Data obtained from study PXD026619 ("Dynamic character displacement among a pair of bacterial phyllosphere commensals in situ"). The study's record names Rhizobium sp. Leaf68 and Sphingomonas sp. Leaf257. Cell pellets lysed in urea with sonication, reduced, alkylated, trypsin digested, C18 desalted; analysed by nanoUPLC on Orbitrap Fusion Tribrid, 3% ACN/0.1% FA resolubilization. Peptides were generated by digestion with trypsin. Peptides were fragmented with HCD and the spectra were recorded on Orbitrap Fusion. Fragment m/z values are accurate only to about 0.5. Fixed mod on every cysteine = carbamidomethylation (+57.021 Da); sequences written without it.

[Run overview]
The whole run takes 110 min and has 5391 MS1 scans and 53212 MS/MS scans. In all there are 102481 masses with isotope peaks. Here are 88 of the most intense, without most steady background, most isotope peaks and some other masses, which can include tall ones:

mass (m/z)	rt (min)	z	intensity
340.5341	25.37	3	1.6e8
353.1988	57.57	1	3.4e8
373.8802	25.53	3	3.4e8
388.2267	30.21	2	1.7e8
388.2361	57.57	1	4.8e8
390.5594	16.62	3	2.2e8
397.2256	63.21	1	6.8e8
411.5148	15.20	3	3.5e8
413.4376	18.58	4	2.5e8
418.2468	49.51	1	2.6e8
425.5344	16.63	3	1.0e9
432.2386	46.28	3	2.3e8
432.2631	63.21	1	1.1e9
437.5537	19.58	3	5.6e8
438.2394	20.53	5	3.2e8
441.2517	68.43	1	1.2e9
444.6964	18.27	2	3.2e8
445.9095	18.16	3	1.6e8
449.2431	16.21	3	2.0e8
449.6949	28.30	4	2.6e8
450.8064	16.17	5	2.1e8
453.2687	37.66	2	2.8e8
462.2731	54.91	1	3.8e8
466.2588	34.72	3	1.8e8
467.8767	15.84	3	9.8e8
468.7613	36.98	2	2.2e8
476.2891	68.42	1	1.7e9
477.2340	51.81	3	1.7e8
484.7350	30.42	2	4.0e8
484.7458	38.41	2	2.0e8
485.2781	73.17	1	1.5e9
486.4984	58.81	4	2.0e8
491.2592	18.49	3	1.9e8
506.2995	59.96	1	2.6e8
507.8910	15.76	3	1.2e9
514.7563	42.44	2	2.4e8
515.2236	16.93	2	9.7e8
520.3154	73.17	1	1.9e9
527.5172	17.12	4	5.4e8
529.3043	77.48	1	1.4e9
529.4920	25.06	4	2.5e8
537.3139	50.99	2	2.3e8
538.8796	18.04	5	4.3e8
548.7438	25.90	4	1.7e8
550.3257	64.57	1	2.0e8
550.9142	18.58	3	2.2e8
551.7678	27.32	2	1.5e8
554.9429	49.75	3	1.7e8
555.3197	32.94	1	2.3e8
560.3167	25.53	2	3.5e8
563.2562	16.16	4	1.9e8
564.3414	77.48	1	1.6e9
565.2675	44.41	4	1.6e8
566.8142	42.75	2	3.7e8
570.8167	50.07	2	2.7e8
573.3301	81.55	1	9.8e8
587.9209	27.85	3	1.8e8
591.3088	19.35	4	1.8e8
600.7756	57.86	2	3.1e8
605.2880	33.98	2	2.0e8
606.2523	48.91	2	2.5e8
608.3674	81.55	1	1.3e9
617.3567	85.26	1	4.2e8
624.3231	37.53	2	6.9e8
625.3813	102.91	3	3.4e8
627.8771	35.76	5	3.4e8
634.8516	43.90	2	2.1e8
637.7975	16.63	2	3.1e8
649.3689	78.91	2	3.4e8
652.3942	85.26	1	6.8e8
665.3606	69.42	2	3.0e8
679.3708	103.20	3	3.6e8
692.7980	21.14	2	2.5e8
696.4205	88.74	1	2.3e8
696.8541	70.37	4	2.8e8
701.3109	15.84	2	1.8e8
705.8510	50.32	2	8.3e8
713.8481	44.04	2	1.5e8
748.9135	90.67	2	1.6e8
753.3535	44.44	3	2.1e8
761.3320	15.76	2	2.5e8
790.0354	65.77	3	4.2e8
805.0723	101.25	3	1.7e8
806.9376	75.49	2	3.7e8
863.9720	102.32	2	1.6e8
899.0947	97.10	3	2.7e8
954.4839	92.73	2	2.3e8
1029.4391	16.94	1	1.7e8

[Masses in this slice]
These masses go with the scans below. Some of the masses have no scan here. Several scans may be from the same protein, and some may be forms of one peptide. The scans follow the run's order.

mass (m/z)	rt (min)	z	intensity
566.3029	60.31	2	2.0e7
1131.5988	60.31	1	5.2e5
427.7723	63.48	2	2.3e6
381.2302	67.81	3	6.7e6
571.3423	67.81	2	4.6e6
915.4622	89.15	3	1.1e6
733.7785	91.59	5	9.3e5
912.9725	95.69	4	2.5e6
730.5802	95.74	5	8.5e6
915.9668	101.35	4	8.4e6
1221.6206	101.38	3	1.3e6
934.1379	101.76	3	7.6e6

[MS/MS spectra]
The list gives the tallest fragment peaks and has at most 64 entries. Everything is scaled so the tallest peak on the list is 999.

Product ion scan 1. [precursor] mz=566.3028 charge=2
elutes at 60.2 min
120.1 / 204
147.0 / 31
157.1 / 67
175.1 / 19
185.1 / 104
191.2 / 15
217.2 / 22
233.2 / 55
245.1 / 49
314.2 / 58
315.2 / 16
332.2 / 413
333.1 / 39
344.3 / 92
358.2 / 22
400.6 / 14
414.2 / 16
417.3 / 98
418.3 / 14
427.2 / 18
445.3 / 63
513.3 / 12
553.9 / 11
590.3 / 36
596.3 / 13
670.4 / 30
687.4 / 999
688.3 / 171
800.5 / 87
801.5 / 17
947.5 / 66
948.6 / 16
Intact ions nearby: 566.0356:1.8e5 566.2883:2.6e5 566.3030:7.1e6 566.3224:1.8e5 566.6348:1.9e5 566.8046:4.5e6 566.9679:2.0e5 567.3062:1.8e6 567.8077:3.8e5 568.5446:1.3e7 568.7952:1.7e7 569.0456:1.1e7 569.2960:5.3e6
Sequence: SPFIPGCVVR (prob. 0.99)
Protein: Inorganic pyrophosphatase (ppa, A0ABU5LV54, Sphingomonas sanguinis)
Explained peaks:
120.1 / 204 "imm F"
147.0 / 31 "?"
157.1 / 67 "?"
175.1 / 19 "y1"
185.1 / 104 "b2"
191.2 / 15 "?"
217.2 / 22 "?"
233.2 / 55 "?"
245.1 / 49 "?"
314.2 / 58 "b3-H2O"
315.2 / 16 "?"
332.2 / 413 "b3"
333.1 / 39 "?"
344.3 / 92 "y6++"
358.2 / 22 "?"
400.6 / 14 "?"
414.2 / 16 "?"
417.3 / 98 "a4"
418.3 / 14 "?"
427.2 / 18 "b4-H2O"
445.3 / 63 "b4"
513.3 / 12 "?"
553.9 / 11 "?"
590.3 / 36 "y5"
596.3 / 13 "?"
670.4 / 30 "y6-NH3"
687.4 / 999 "y6"
688.3 / 171 "y6 isotope"
800.5 / 87 "y7"
801.5 / 17 "y7 isotope"
947.5 / 66 "y8"
948.6 / 16 "y8 isotope"

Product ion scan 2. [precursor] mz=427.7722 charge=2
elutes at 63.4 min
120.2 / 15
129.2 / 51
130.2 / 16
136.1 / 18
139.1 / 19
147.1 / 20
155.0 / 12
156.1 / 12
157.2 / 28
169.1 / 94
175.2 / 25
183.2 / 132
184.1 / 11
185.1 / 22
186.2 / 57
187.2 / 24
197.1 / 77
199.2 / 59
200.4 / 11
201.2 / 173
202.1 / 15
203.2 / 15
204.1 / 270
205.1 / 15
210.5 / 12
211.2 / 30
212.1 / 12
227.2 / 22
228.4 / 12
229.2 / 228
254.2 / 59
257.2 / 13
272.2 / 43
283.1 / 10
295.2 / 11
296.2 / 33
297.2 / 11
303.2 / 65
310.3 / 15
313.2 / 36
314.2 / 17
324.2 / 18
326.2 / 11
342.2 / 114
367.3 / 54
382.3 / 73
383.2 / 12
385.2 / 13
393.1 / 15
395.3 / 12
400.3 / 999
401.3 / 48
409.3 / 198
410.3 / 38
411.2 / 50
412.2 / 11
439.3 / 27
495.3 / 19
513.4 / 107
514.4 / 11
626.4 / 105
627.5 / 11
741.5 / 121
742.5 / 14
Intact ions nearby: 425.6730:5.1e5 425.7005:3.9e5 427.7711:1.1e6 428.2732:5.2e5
Sequence: IDLIPVGK (prob. 0.99)
Protein: Inorganic pyrophosphatase (ppa, A0ABU5LV54, Sphingomonas sanguinis)
Explained peaks:
120.2 / 15 "?"
129.2 / 51 "y1-H2O"
130.2 / 16 "?"
136.1 / 18 "?"
139.1 / 19 "?"
147.1 / 20 "?"
155.0 / 12 "?"
156.1 / 12 "?"
157.2 / 28 "?"
169.1 / 94 "?"
175.2 / 25 "?"
183.2 / 132 "?"
184.1 / 11 "?"
185.1 / 22 "?"
186.2 / 57 "y2-H2O"
187.2 / 24 "?"
197.1 / 77 "?"
199.2 / 59 "?"
200.4 / 11 "?"
201.2 / 173 "a2"
202.1 / 15 "?"
203.2 / 15 "?"
204.1 / 270 "y2"
205.1 / 15 "?"
210.5 / 12 "?"
211.2 / 30 "b2-H2O"
212.1 / 12 "?"
227.2 / 22 "?"
228.4 / 12 "?"
229.2 / 228 "b2"
254.2 / 59 "?"
257.2 / 13 "?"
272.2 / 43 "?"
283.1 / 10 "?"
295.2 / 11 "?"
296.2 / 33 "?"
297.2 / 11 "?"
303.2 / 65 "y3"
310.3 / 15 "?"
313.2 / 36 "?"
314.2 / 17 "?"
324.2 / 18 "?"
326.2 / 11 "?"
342.2 / 114 "b3"
367.3 / 54 "?"
382.3 / 73 "y4-H2O"
383.2 / 12 "?"
385.2 / 13 "?"
393.1 / 15 "?"
395.3 / 12 "?"
400.3 / 999 "y4"
401.3 / 48 "y4 isotope"
409.3 / 198 "?"
410.3 / 38 "?"
411.2 / 50 "?"
412.2 / 11 "?"
439.3 / 27 "?"
495.3 / 19 "?"
513.4 / 107 "y5"
514.4 / 11 "y5 isotope"
626.4 / 105 "y6"
627.5 / 11 "y6 isotope"
741.5 / 121 "y7"
742.5 / 14 "y7 isotope"

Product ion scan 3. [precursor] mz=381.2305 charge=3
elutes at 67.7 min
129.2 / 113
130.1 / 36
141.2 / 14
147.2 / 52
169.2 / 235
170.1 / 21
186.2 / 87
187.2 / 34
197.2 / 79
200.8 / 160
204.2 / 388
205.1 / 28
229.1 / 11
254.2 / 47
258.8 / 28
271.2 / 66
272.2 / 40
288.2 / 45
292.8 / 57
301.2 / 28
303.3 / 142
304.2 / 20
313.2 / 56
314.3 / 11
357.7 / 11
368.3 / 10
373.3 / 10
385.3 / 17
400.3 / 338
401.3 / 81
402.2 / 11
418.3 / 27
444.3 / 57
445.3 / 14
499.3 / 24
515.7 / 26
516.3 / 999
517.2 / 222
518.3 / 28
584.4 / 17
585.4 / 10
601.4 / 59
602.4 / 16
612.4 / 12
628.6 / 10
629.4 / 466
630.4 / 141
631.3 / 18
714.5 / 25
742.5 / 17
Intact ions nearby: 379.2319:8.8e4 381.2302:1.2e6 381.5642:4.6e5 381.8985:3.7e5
Compared with scan 2, the neutral mass is about 287.14 Da heavier. The peaks in common include that scan's y2, y3 and y4. Moved by the same mass: that scan's b2 to 516.3 (b4 here), b3 to 629.4 (b5 here).
Sequence: MRIDLIPVGK (prob. 0.99)
Protein: Inorganic pyrophosphatase (ppa, A0ABU5LV54, Sphingomonas sanguinis)
Explained peaks:
129.2 / 113 "y1-H2O"
130.1 / 36 "?"
141.2 / 14 "?"
147.2 / 52 "y1"
169.2 / 235 "?"
170.1 / 21 "?"
186.2 / 87 "y2-H2O"
187.2 / 34 "?"
197.2 / 79 "?"
200.8 / 160 "y4++"
204.2 / 388 "y2"
205.1 / 28 "?"
229.1 / 11 "?"
254.2 / 47 "?"
258.8 / 28 "b4++"
271.2 / 66 "b2-NH3"
272.2 / 40 "?"
288.2 / 45 "b2"
292.8 / 57 "?"
301.2 / 28 "?"
303.3 / 142 "y3"
304.2 / 20 "?"
313.2 / 56 "?"
314.3 / 11 "?"
357.7 / 11 "?"
368.3 / 10 "?"
373.3 / 10 "?"
385.3 / 17 "?"
400.3 / 338 "y4"
401.3 / 81 "?"
402.2 / 11 "?"
418.3 / 27 "?"
444.3 / 57 "?"
445.3 / 14 "?"
499.3 / 24 "b4-NH3"
515.7 / 26 "?"
516.3 / 999 "b4"
517.2 / 222 "b4 isotope"
518.3 / 28 "?"
584.4 / 17 "?"
585.4 / 10 "?"
601.4 / 59 "?"
602.4 / 16 "?"
612.4 / 12 "?"
628.6 / 10 "?"
629.4 / 466 "b5"
630.4 / 141 "b5 isotope"
631.3 / 18 "?"
714.5 / 25 "?"
742.5 / 17 "b6"

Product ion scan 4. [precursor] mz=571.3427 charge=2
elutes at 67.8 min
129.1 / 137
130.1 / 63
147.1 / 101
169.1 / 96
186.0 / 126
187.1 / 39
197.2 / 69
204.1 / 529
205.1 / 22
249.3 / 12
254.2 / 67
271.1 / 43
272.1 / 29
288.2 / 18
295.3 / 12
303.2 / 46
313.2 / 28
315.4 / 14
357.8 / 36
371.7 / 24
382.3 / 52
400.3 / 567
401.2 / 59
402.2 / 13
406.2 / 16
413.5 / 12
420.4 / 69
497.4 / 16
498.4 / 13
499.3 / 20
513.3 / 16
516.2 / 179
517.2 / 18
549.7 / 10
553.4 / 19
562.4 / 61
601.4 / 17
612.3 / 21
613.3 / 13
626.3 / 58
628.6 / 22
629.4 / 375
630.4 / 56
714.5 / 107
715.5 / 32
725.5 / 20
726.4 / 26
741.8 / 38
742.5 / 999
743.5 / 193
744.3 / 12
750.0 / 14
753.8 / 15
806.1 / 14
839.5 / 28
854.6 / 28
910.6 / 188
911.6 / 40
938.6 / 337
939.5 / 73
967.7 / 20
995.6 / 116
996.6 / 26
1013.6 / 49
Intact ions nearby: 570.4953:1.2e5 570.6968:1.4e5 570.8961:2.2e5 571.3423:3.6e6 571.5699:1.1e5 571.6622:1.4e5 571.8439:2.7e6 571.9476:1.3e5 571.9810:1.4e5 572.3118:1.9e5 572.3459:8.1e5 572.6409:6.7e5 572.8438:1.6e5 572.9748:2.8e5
The same neutral mass as scan 3, in a different charge state and at about the same time. The peaks in common include scan 3's b4, b5, b6, y1, y2, y3 and y4.
Sequence: MRIDLIPVGK (prob. 0.99)
Protein: Inorganic pyrophosphatase (ppa, A0ABU5LV54, Sphingomonas sanguinis)
Explained peaks:
129.1 / 137 "y1-H2O"
130.1 / 63 "?"
147.1 / 101 "y1"
169.1 / 96 "?"
186.0 / 126 "y2-H2O"
187.1 / 39 "?"
197.2 / 69 "?"
204.1 / 529 "y2"
205.1 / 22 "?"
249.3 / 12 "?"
254.2 / 67 "?"
271.1 / 43 "b2-NH3"
272.1 / 29 "?"
288.2 / 18 "?"
295.3 / 12 "?"
303.2 / 46 "y3"
313.2 / 28 "?"
315.4 / 14 "?"
357.8 / 36 "?"
371.7 / 24 "?"
382.3 / 52 "y4-H2O"
400.3 / 567 "y4"
401.2 / 59 "?"
402.2 / 13 "?"
406.2 / 16 "?"
413.5 / 12 "?"
420.4 / 69 "?"
497.4 / 16 "?"
498.4 / 13 "?"
499.3 / 20 "?"
513.3 / 16 "?"
516.2 / 179 "b4"
517.2 / 18 "b4 isotope"
549.7 / 10 "?"
553.4 / 19 "?"
562.4 / 61 "precursor-H2O++"
601.4 / 17 "?"
612.3 / 21 "b5-NH3"
613.3 / 13 "?"
626.3 / 58 "y6"
628.6 / 22 "?"
629.4 / 375 "b5"
630.4 / 56 "b5 isotope"
714.5 / 107 "a6"
715.5 / 32 "?"
725.5 / 20 "?"
726.4 / 26 "?"
741.8 / 38 "?"
742.5 / 999 "b6"
743.5 / 193 "b6 isotope"
744.3 / 12 "?"
750.0 / 14 "?"
753.8 / 15 "?"
806.1 / 14 "?"
839.5 / 28 "b7"
854.6 / 28 "y8"
910.6 / 188 "a8"
911.6 / 40 "?"
938.6 / 337 "b8"
939.5 / 73 "b8 isotope"
967.7 / 20 "a9"
995.6 / 116 "b9"
996.6 / 26 "b9 isotope"
1013.6 / 49 "?"

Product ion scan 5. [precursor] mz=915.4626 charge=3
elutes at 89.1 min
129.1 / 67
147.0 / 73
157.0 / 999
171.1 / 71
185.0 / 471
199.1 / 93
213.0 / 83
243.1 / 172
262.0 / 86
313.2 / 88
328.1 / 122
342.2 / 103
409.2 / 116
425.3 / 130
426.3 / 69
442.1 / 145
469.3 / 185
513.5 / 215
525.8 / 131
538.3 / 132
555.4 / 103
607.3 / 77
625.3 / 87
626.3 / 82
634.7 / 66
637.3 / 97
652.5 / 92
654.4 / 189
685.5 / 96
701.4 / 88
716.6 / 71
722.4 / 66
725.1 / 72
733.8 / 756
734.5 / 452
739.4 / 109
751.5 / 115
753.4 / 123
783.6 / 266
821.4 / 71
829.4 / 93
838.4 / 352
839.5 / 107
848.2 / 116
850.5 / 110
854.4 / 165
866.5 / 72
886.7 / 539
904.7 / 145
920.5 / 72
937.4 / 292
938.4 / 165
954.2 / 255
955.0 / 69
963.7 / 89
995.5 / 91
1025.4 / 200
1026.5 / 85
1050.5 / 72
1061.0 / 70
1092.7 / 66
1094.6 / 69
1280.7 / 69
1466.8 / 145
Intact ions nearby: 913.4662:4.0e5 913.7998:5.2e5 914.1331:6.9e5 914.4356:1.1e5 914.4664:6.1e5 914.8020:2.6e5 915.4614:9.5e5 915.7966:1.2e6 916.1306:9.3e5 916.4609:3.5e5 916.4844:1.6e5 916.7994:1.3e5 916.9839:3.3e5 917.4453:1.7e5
Sequence: SPPDDLNVVIEVPTGGEPVKYEFDK (prob. 0.70) / SPPDDINVVIEVPTGGEPVKYEFDK (prob. 0.25)
Protein: Inorganic pyrophosphatase (ppa, A0ABU5LV54, Sphingomonas sanguinis)
Explained peaks (top candidate):
129.1 / 67 "y1-H2O"
147.0 / 73 "y1"
157.0 / 999 "a2"
171.1 / 71 "?"
185.0 / 471 "b2"
199.1 / 93 "?"
213.0 / 83 "?"
243.1 / 172 "?"
262.0 / 86 "y2"
313.2 / 88 "?"
328.1 / 122 "?"
342.2 / 103 "?"
409.2 / 116 "y3"
425.3 / 130 "?"
426.3 / 69 "?"
442.1 / 145 "?"
469.3 / 185 "b9++"
513.5 / 215 "y8++"
525.8 / 131 "b10++"
538.3 / 132 "y4"
555.4 / 103 "?"
607.3 / 77 "b6-H2O"
625.3 / 87 "b6"
626.3 / 82 "?"
634.7 / 66 "y11++"
637.3 / 97 "?"
652.5 / 92 "?"
654.4 / 189 "?"
685.5 / 96 "y12++"
701.4 / 88 "y5"
716.6 / 71 "?"
722.4 / 66 "b7-NH3"
725.1 / 72 "y13-H2O++"
733.8 / 756 "y13++"
734.5 / 452 "?"
739.4 / 109 "b7"
751.5 / 115 "?"
753.4 / 123 "?"
783.6 / 266 "y14++ or y21+++"
821.4 / 71 "b8-NH3"
829.4 / 93 "y6"
838.4 / 352 "b8"
839.5 / 107 "b8 isotope"
848.2 / 116 "y15++"
850.5 / 110 "?"
854.4 / 165 "y23+++"
866.5 / 72 "?"
886.7 / 539 "y24+++"
904.7 / 145 "y16++"
920.5 / 72 "b9-NH3"
937.4 / 292 "b9"
938.4 / 165 "b9 isotope"
954.2 / 255 "y17++"
955.0 / 69 "?"
963.7 / 89 "?"
995.5 / 91 "?"
1025.4 / 200 "y8"
1026.5 / 85 "y8 isotope"
1050.5 / 72 "b10"
1061.0 / 70 "y19++"
1092.7 / 66 "?"
1094.6 / 69 "?"
1280.7 / 69 "y23++"
1466.8 / 145 "y13"

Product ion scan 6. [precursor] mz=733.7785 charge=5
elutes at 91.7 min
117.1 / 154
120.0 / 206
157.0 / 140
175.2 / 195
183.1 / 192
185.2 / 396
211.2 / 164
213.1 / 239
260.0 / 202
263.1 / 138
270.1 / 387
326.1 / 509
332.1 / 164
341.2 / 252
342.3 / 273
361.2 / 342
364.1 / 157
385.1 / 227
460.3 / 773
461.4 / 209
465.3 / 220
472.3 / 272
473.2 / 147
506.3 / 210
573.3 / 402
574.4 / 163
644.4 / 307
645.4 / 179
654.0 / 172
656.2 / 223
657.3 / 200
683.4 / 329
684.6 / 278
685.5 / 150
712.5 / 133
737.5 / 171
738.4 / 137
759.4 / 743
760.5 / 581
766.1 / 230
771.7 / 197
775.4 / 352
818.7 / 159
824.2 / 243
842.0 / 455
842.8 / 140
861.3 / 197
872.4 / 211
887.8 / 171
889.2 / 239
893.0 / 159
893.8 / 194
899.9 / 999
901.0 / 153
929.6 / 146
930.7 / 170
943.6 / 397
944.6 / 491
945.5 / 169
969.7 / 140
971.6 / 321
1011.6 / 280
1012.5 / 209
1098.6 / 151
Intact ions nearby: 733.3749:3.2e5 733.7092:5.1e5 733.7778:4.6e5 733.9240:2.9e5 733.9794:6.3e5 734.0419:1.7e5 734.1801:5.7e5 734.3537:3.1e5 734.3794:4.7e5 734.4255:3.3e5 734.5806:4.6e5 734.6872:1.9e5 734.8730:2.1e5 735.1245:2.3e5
Sequence: ILHTPM[Oxidation]RYPANYGFVPHTLSPDGDPLDALVVSR (prob. 0.99)
Protein: Inorganic pyrophosphatase (ppa, A0ABU5LV54, Sphingomonas sanguinis)
Explained peaks:
117.1 / 154 "?"
120.0 / 206 "imm F"
157.0 / 140 "?"
175.2 / 195 "y1"
183.1 / 192 "?"
185.2 / 396 "?"
211.2 / 164 "?"
213.1 / 239 "?"
260.0 / 202 "?"
263.1 / 138 "?"
270.1 / 387 "?"
326.1 / 509 "?"
332.1 / 164 "?"
341.2 / 252 "?"
342.3 / 273 "?"
361.2 / 342 "y3"
364.1 / 157 "?"
385.1 / 227 "?"
460.3 / 773 "y4"
461.4 / 209 "y4 isotope"
465.3 / 220 "b4"
472.3 / 272 "?"
473.2 / 147 "?"
506.3 / 210 "?"
573.3 / 402 "y5"
574.4 / 163 "y5 isotope"
644.4 / 307 "y6"
645.4 / 179 "?"
654.0 / 172 "?"
656.2 / 223 "?"
657.3 / 200 "?"
683.4 / 329 "?"
684.6 / 278 "?"
685.5 / 150 "?"
712.5 / 133 "?"
737.5 / 171 "b12++"
738.4 / 137 "?"
759.4 / 743 "y7"
760.5 / 581 "?"
766.1 / 230 "b13++"
771.7 / 197 "b20+++"
775.4 / 352 "?"
818.7 / 159 "?"
824.2 / 243 "?"
842.0 / 455 "?"
842.8 / 140 "?"
861.3 / 197 "?"
872.4 / 211 "y8"
887.8 / 171 "?"
889.2 / 239 "b15++"
893.0 / 159 "?"
893.8 / 194 "?"
899.9 / 999 "?"
901.0 / 153 "?"
929.6 / 146 "?"
930.7 / 170 "?"
943.6 / 397 "?"
944.6 / 491 "?"
945.5 / 169 "?"
969.7 / 140 "b26+++ or y9"
971.6 / 321 "?"
1011.6 / 280 "?"
1012.5 / 209 "?"
1098.6 / 151 "?"

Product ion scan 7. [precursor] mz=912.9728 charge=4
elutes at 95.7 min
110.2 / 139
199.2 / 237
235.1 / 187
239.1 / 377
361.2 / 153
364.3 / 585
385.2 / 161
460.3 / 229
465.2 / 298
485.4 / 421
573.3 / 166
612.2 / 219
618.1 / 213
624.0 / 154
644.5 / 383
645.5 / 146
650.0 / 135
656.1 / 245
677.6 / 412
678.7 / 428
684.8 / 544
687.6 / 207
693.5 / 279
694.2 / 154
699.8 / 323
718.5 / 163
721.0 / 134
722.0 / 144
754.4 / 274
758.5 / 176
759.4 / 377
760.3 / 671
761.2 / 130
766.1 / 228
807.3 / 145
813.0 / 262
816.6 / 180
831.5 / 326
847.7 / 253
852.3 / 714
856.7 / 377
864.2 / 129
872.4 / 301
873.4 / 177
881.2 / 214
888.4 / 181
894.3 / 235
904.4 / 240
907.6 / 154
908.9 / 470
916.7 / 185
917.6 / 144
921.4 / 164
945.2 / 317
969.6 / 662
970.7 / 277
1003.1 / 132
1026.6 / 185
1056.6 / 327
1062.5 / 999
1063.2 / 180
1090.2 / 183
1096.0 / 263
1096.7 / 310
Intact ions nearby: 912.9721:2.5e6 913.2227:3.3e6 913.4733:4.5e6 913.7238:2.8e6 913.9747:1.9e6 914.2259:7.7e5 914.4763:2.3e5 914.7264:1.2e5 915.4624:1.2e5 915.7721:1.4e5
Against scan 6, this peptide measures about 15.99 Da lighter. Recurring here: that scan's b4, y3, y4, y5, y6 and y7. Moved by the same mass, divided by the ion's charge: scan 6's b15++ to 881.2.
Sequence: ILHTPMRYPANYGFVPHTLSPDGDPLDALVVSR (prob. 0.99)
Protein: Inorganic pyrophosphatase (ppa, A0ABU5LV54, Sphingomonas sanguinis)
Explained peaks:
110.2 / 139 "imm H"
199.2 / 237 "a2"
235.1 / 187 "?"
239.1 / 377 "?"
361.2 / 153 "y3"
364.3 / 585 "b3"
385.2 / 161 "?"
460.3 / 229 "y4"
465.2 / 298 "b4"
485.4 / 421 "y9++"
573.3 / 166 "y5"
612.2 / 219 "?"
618.1 / 213 "?"
624.0 / 154 "?"
644.5 / 383 "y6"
645.5 / 146 "y6 isotope"
650.0 / 135 "?"
656.1 / 245 "?"
677.6 / 412 "y13++"
678.7 / 428 "?"
684.8 / 544 "?"
687.6 / 207 "?"
693.5 / 279 "b6"
694.2 / 154 "?"
699.8 / 323 "b18+++"
718.5 / 163 "?"
721.0 / 134 "?"
722.0 / 144 "?"
754.4 / 274 "?"
758.5 / 176 "?"
759.4 / 377 "y7"
760.3 / 671 "?"
761.2 / 130 "?"
766.1 / 228 "?"
807.3 / 145 "?"
813.0 / 262 "?"
816.6 / 180 "?"
831.5 / 326 "b14++ or b7-H2O"
847.7 / 253 "y24+++"
852.3 / 714 "?"
856.7 / 377 "?"
864.2 / 129 "?"
872.4 / 301 "?"
873.4 / 177 "?"
881.2 / 214 "b15++"
888.4 / 181 "?"
894.3 / 235 "?"
904.4 / 240 "?"
907.6 / 154 "?"
908.9 / 470 "precursor-H2O++++"
916.7 / 185 "?"
917.6 / 144 "?"
921.4 / 164 "?"
945.2 / 317 "y18++"
969.6 / 662 "y9"
970.7 / 277 "y9 isotope"
1003.1 / 132 "?"
1026.6 / 185 "?"
1056.6 / 327 "?"
1062.5 / 999 "y29+++"
1063.2 / 180 "?"
1090.2 / 183 "?"
1096.0 / 263 "?"
1096.7 / 310 "y21++"

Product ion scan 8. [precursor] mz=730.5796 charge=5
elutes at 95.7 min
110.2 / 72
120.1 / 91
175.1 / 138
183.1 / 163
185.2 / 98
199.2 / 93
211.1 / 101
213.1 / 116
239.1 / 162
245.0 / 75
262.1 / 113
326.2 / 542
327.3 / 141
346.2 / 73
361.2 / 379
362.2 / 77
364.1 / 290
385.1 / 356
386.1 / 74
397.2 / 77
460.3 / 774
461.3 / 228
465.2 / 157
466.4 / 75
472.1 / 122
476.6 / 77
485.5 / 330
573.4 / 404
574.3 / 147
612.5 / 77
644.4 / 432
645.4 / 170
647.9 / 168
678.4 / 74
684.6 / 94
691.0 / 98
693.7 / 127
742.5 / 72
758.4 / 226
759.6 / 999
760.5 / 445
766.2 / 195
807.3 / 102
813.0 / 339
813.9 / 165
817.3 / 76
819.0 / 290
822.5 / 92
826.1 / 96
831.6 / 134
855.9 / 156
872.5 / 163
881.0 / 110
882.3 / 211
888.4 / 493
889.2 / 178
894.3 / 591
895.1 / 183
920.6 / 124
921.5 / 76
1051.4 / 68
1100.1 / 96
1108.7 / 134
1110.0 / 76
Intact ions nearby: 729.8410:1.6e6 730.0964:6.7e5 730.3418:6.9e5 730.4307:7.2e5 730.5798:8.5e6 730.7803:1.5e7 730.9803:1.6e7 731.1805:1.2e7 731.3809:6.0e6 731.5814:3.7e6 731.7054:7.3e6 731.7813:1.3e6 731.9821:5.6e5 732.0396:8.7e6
Same neutral mass as scan 7, at another charge and at about the same time. The peaks in common include scan 7's b4, b15++, y3, y4, y5, y6, y7 and y9++.
Sequence: ILHTPMRYPANYGFVPHTLSPDGDPLDALVVSR (prob. 0.99)
Protein: Inorganic pyrophosphatase (ppa, A0ABU5LV54, Sphingomonas sanguinis)
Explained peaks:
110.2 / 72 "imm H"
120.1 / 91 "imm F"
175.1 / 138 "y1"
183.1 / 163 "?"
185.2 / 98 "?"
199.2 / 93 "a2"
211.1 / 101 "?"
213.1 / 116 "?"
239.1 / 162 "?"
245.0 / 75 "y2-NH3"
262.1 / 113 "y2"
326.2 / 542 "?"
327.3 / 141 "?"
346.2 / 73 "b3-H2O"
361.2 / 379 "y3"
362.2 / 77 "y3 isotope"
364.1 / 290 "b3"
385.1 / 356 "?"
386.1 / 74 "?"
397.2 / 77 "?"
460.3 / 774 "y4"
461.3 / 228 "y4 isotope"
465.2 / 157 "b4"
466.4 / 75 "?"
472.1 / 122 "?"
476.6 / 77 "?"
485.5 / 330 "y9++"
573.4 / 404 "y5"
574.3 / 147 "y5 isotope"
612.5 / 77 "?"
644.4 / 432 "y6"
645.4 / 170 "y6 isotope"
647.9 / 168 "b11++"
678.4 / 74 "?"
684.6 / 94 "?"
691.0 / 98 "?"
693.7 / 127 "?"
742.5 / 72 "y7-NH3"
758.4 / 226 "b13++"
759.6 / 999 "y7"
760.5 / 445 "y7 isotope"
766.2 / 195 "b20+++"
807.3 / 102 "?"
813.0 / 339 "?"
813.9 / 165 "?"
817.3 / 76 "?"
819.0 / 290 "y16-H2O++"
822.5 / 92 "?"
826.1 / 96 "?"
831.6 / 134 "b14++"
855.9 / 156 "b23+++"
872.5 / 163 "y8"
881.0 / 110 "b15++"
882.3 / 211 "?"
888.4 / 493 "?"
889.2 / 178 "?"
894.3 / 591 "b24+++"
895.1 / 183 "?"
920.6 / 124 "?"
921.5 / 76 "?"
1051.4 / 68 "?"
1100.1 / 96 "?"
1108.7 / 134 "?"
1110.0 / 76 "?"

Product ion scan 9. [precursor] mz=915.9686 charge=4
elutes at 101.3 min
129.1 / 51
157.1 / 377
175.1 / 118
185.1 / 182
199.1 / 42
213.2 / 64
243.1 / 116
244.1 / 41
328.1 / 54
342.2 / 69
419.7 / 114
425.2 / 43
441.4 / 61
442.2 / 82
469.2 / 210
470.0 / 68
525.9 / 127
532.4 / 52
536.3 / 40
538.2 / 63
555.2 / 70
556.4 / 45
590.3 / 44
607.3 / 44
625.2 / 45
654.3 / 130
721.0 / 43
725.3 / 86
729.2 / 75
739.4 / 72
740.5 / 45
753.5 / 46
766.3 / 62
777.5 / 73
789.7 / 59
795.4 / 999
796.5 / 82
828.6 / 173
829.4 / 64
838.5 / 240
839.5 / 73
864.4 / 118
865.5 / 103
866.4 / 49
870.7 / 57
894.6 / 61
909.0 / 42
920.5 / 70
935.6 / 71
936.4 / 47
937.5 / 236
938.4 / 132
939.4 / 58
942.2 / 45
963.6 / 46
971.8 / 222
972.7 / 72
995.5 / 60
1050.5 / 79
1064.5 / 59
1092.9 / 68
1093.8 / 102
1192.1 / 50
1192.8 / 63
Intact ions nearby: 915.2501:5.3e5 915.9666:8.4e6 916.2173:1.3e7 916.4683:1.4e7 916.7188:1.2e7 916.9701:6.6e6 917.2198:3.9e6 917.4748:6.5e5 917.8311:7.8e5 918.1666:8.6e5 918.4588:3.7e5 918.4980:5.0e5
Sequence: SPPDDLNVVIEVPTGGEPVKYEFDKASGALFVDR (prob. 0.70) / SPPDDINVVIEVPTGGEPVKYEFDKASGALFVDR (prob. 0.25)
Protein: Inorganic pyrophosphatase (ppa, A0ABU5LV54, Sphingomonas sanguinis)
Explained peaks (top candidate):
129.1 / 51 "?"
157.1 / 377 "a2 or y1-H2O"
175.1 / 118 "y1"
185.1 / 182 "b2"
199.1 / 42 "?"
213.2 / 64 "?"
243.1 / 116 "?"
244.1 / 41 "?"
328.1 / 54 "?"
342.2 / 69 "?"
419.7 / 114 "b8++"
425.2 / 43 "?"
441.4 / 61 "?"
442.2 / 82 "?"
469.2 / 210 "b9++"
470.0 / 68 "?"
525.9 / 127 "b10++"
532.4 / 52 "y10++"
536.3 / 40 "y4"
538.2 / 63 "?"
555.2 / 70 "?"
556.4 / 45 "?"
590.3 / 44 "?"
607.3 / 44 "b6-H2O"
625.2 / 45 "b6"
654.3 / 130 "?"
721.0 / 43 "?"
725.3 / 86 "?"
729.2 / 75 "?"
739.4 / 72 "b7"
740.5 / 45 "b7 isotope"
753.5 / 46 "?"
766.3 / 62 "?"
777.5 / 73 "y7"
789.7 / 59 "?"
795.4 / 999 "y22+++"
796.5 / 82 "?"
828.6 / 173 "?"
829.4 / 64 "?"
838.5 / 240 "b8"
839.5 / 73 "b8 isotope"
864.4 / 118 "y8"
865.5 / 103 "?"
866.4 / 49 "?"
870.7 / 57 "?"
894.6 / 61 "?"
909.0 / 42 "?"
920.5 / 70 "b9-NH3"
935.6 / 71 "y9"
936.4 / 47 "y9 isotope"
937.5 / 236 "b9"
938.4 / 132 "b9 isotope"
939.4 / 58 "?"
942.2 / 45 "?"
963.6 / 46 "?"
971.8 / 222 "y17++"
972.7 / 72 "?"
995.5 / 60 "?"
1050.5 / 79 "b10"
1064.5 / 59 "y19++"
1092.9 / 68 "?"
1093.8 / 102 "?"
1192.1 / 50 "?"
1192.8 / 63 "?"

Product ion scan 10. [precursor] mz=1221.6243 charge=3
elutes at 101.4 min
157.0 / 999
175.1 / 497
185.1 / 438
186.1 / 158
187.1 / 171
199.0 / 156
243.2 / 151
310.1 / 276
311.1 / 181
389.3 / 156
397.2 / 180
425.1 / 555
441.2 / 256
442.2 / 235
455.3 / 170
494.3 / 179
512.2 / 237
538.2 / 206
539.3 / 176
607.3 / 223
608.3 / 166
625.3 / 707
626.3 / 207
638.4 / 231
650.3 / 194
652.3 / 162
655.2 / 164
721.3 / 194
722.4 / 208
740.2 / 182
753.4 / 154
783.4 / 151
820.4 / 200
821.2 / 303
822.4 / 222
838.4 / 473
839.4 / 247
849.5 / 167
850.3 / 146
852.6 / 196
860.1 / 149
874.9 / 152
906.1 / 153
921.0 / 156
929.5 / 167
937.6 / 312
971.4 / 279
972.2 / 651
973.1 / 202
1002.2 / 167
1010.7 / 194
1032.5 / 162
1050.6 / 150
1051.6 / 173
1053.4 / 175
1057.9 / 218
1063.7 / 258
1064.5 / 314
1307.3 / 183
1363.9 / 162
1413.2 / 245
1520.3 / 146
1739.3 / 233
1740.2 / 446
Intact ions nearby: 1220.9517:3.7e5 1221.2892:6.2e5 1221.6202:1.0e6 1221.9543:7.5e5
Sequence: SPPDDINVVIEVPTGGEPVKYEFDKASGALFVDR isolated at M+2 (prob. 0.45) / SPPDDLNVVIEVPTGGEPVKYEFDKASGALFVDR isolated at M+2 (prob. 0.45)
Protein: Inorganic pyrophosphatase (ppa, A0ABU5LV54, Sphingomonas sanguinis)
Explained peaks (top candidate):
157.0 / 999 "a2 or y1-H2O"
175.1 / 497 "y1"
185.1 / 438 "b2"
186.1 / 158 "?"
187.1 / 171 "?"
199.0 / 156 "b4++"
243.2 / 151 "?"
310.1 / 276 "?"
311.1 / 181 "?"
389.3 / 156 "y3 or y7++"
397.2 / 180 "b4"
425.1 / 555 "?"
441.2 / 256 "?"
442.2 / 235 "?"
455.3 / 170 "?"
494.3 / 179 "b5-H2O"
512.2 / 237 "b5"
538.2 / 206 "?"
539.3 / 176 "?"
607.3 / 223 "b6-H2O"
608.3 / 166 "?"
625.3 / 707 "b6"
626.3 / 207 "b6 isotope"
638.4 / 231 "?"
650.3 / 194 "?"
652.3 / 162 "?"
655.2 / 164 "?"
721.3 / 194 "b7-H2O"
722.4 / 208 "b7-NH3"
740.2 / 182 "?"
753.4 / 154 "?"
783.4 / 151 "?"
820.4 / 200 "b8-H2O"
821.2 / 303 "?"
822.4 / 222 "?"
838.4 / 473 "b8"
839.4 / 247 "b8 isotope"
849.5 / 167 "?"
850.3 / 146 "?"
852.6 / 196 "?"
860.1 / 149 "?"
874.9 / 152 "?"
906.1 / 153 "?"
921.0 / 156 "?"
929.5 / 167 "?"
937.6 / 312 "b9"
971.4 / 279 "y17++"
972.2 / 651 "?"
973.1 / 202 "?"
1002.2 / 167 "?"
1010.7 / 194 "?"
1032.5 / 162 "b10-H2O"
1050.6 / 150 "b10"
1051.6 / 173 "?"
1053.4 / 175 "?"
1057.9 / 218 "?"
1063.7 / 258 "y10"
1064.5 / 314 "y19++"
1307.3 / 183 "?"
1363.9 / 162 "b25++"
1413.2 / 245 "?"
1520.3 / 146 "?"
1739.3 / 233 "y32++"
1740.2 / 446 "?"

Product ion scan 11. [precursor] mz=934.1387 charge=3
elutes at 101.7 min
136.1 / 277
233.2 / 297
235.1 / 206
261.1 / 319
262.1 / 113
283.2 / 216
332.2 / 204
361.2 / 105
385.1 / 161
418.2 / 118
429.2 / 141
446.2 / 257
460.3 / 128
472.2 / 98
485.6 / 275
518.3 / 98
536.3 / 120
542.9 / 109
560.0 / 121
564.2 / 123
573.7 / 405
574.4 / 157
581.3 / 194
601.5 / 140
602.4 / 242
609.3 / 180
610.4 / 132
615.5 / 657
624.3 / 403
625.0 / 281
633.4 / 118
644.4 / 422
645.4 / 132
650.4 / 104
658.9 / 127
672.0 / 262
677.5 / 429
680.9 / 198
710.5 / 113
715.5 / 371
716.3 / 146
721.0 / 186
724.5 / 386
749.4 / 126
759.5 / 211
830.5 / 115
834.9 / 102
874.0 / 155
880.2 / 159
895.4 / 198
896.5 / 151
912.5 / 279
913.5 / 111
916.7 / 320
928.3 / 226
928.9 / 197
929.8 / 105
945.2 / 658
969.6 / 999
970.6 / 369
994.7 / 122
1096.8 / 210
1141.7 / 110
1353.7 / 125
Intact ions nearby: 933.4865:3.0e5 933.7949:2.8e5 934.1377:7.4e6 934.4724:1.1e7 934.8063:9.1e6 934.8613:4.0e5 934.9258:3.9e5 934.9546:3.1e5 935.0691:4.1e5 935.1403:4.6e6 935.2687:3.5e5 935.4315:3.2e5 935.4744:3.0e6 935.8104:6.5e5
Against scan 8, this peptide measures about 848.47 Da lighter. Shared peaks include that scan's y3, y4, y6, y7 and y9++.
Sequence: YPANYGFVPHTLSPDGDPLDALVVSR (prob. 0.99)
Protein: Inorganic pyrophosphatase (ppa, A0ABU5LV54, Sphingomonas sanguinis)
Explained peaks:
136.1 / 277 "imm Y"
233.2 / 297 "a2"
235.1 / 206 "?"
261.1 / 319 "b2"
262.1 / 113 "?"
283.2 / 216 "?"
332.2 / 204 "b3"
361.2 / 105 "y3"
385.1 / 161 "?"
418.2 / 118 "?"
429.2 / 141 "b4-NH3"
446.2 / 257 "b4"
460.3 / 128 "y4"
472.2 / 98 "?"
485.6 / 275 "y9++"
518.3 / 98 "?"
536.3 / 120 "?"
542.9 / 109 "y10++"
560.0 / 121 "?"
564.2 / 123 "?"
573.7 / 405 "b10++"
574.4 / 157 "?"
581.3 / 194 "a5"
601.5 / 140 "?"
602.4 / 242 "?"
609.3 / 180 "b5"
610.4 / 132 "?"
615.5 / 657 "?"
624.3 / 403 "b11++"
625.0 / 281 "?"
633.4 / 118 "?"
644.4 / 422 "y6"
645.4 / 132 "y6 isotope"
650.4 / 104 "?"
658.9 / 127 "?"
672.0 / 262 "?"
677.5 / 429 "y13++"
680.9 / 198 "b12++"
710.5 / 113 "?"
715.5 / 371 "b13-H2O++"
716.3 / 146 "?"
721.0 / 186 "y14++"
724.5 / 386 "b13++"
749.4 / 126 "?"
759.5 / 211 "y7"
830.5 / 115 "b15++"
834.9 / 102 "?"
874.0 / 155 "?"
880.2 / 159 "?"
895.4 / 198 "?"
896.5 / 151 "?"
912.5 / 279 "b8"
913.5 / 111 "b8 isotope"
916.7 / 320 "b17++"
928.3 / 226 "precursor-H2O+++"
928.9 / 197 "?"
929.8 / 105 "?"
945.2 / 658 "y18++"
969.6 / 999 "y9"
970.6 / 369 "y9 isotope"
994.7 / 122 "y19++"
1096.8 / 210 "y21++"
1141.7 / 110 "y11"
1353.7 / 125 "y13"

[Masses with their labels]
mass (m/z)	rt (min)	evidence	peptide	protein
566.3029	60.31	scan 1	SPFIPGCVVR	ppa
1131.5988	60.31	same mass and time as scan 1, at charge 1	SPFIPGCVVR	ppa
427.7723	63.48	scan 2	IDLIPVGK	ppa
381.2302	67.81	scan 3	MRIDLIPVGK	ppa
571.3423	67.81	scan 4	MRIDLIPVGK	ppa
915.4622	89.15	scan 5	SPPDDLNVVIEVPTGGEPVKYEFDK (I or L uncertain)	ppa
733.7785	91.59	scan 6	ILHTPM[Oxidation]RYPANYGFVPHTLSPDGDPLDALVVSR	ppa
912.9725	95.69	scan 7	ILHTPMRYPANYGFVPHTLSPDGDPLDALVVSR	ppa
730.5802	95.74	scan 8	ILHTPMRYPANYGFVPHTLSPDGDPLDALVVSR	ppa
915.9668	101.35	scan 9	SPPDDLNVVIEVPTGGEPVKYEFDKASGALFVDR (I or L uncertain)	ppa
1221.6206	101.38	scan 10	SPPDDINVVIEVPTGGEPVKYEFDKASGALFVDR isolated at M+2 (I or L uncertain)	ppa
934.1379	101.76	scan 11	YPANYGFVPHTLSPDGDPLDALVVSR	ppa

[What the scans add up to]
- Scans 1, 2, 3, 4, 5, 6, 7, 8, 9, 10 and 11: 8 peptides of Inorganic pyrophosphatase (ppa, A0ABU5LV54, Sphingomonas sanguinis). These scans cover residues 1-87 of its 192 residues.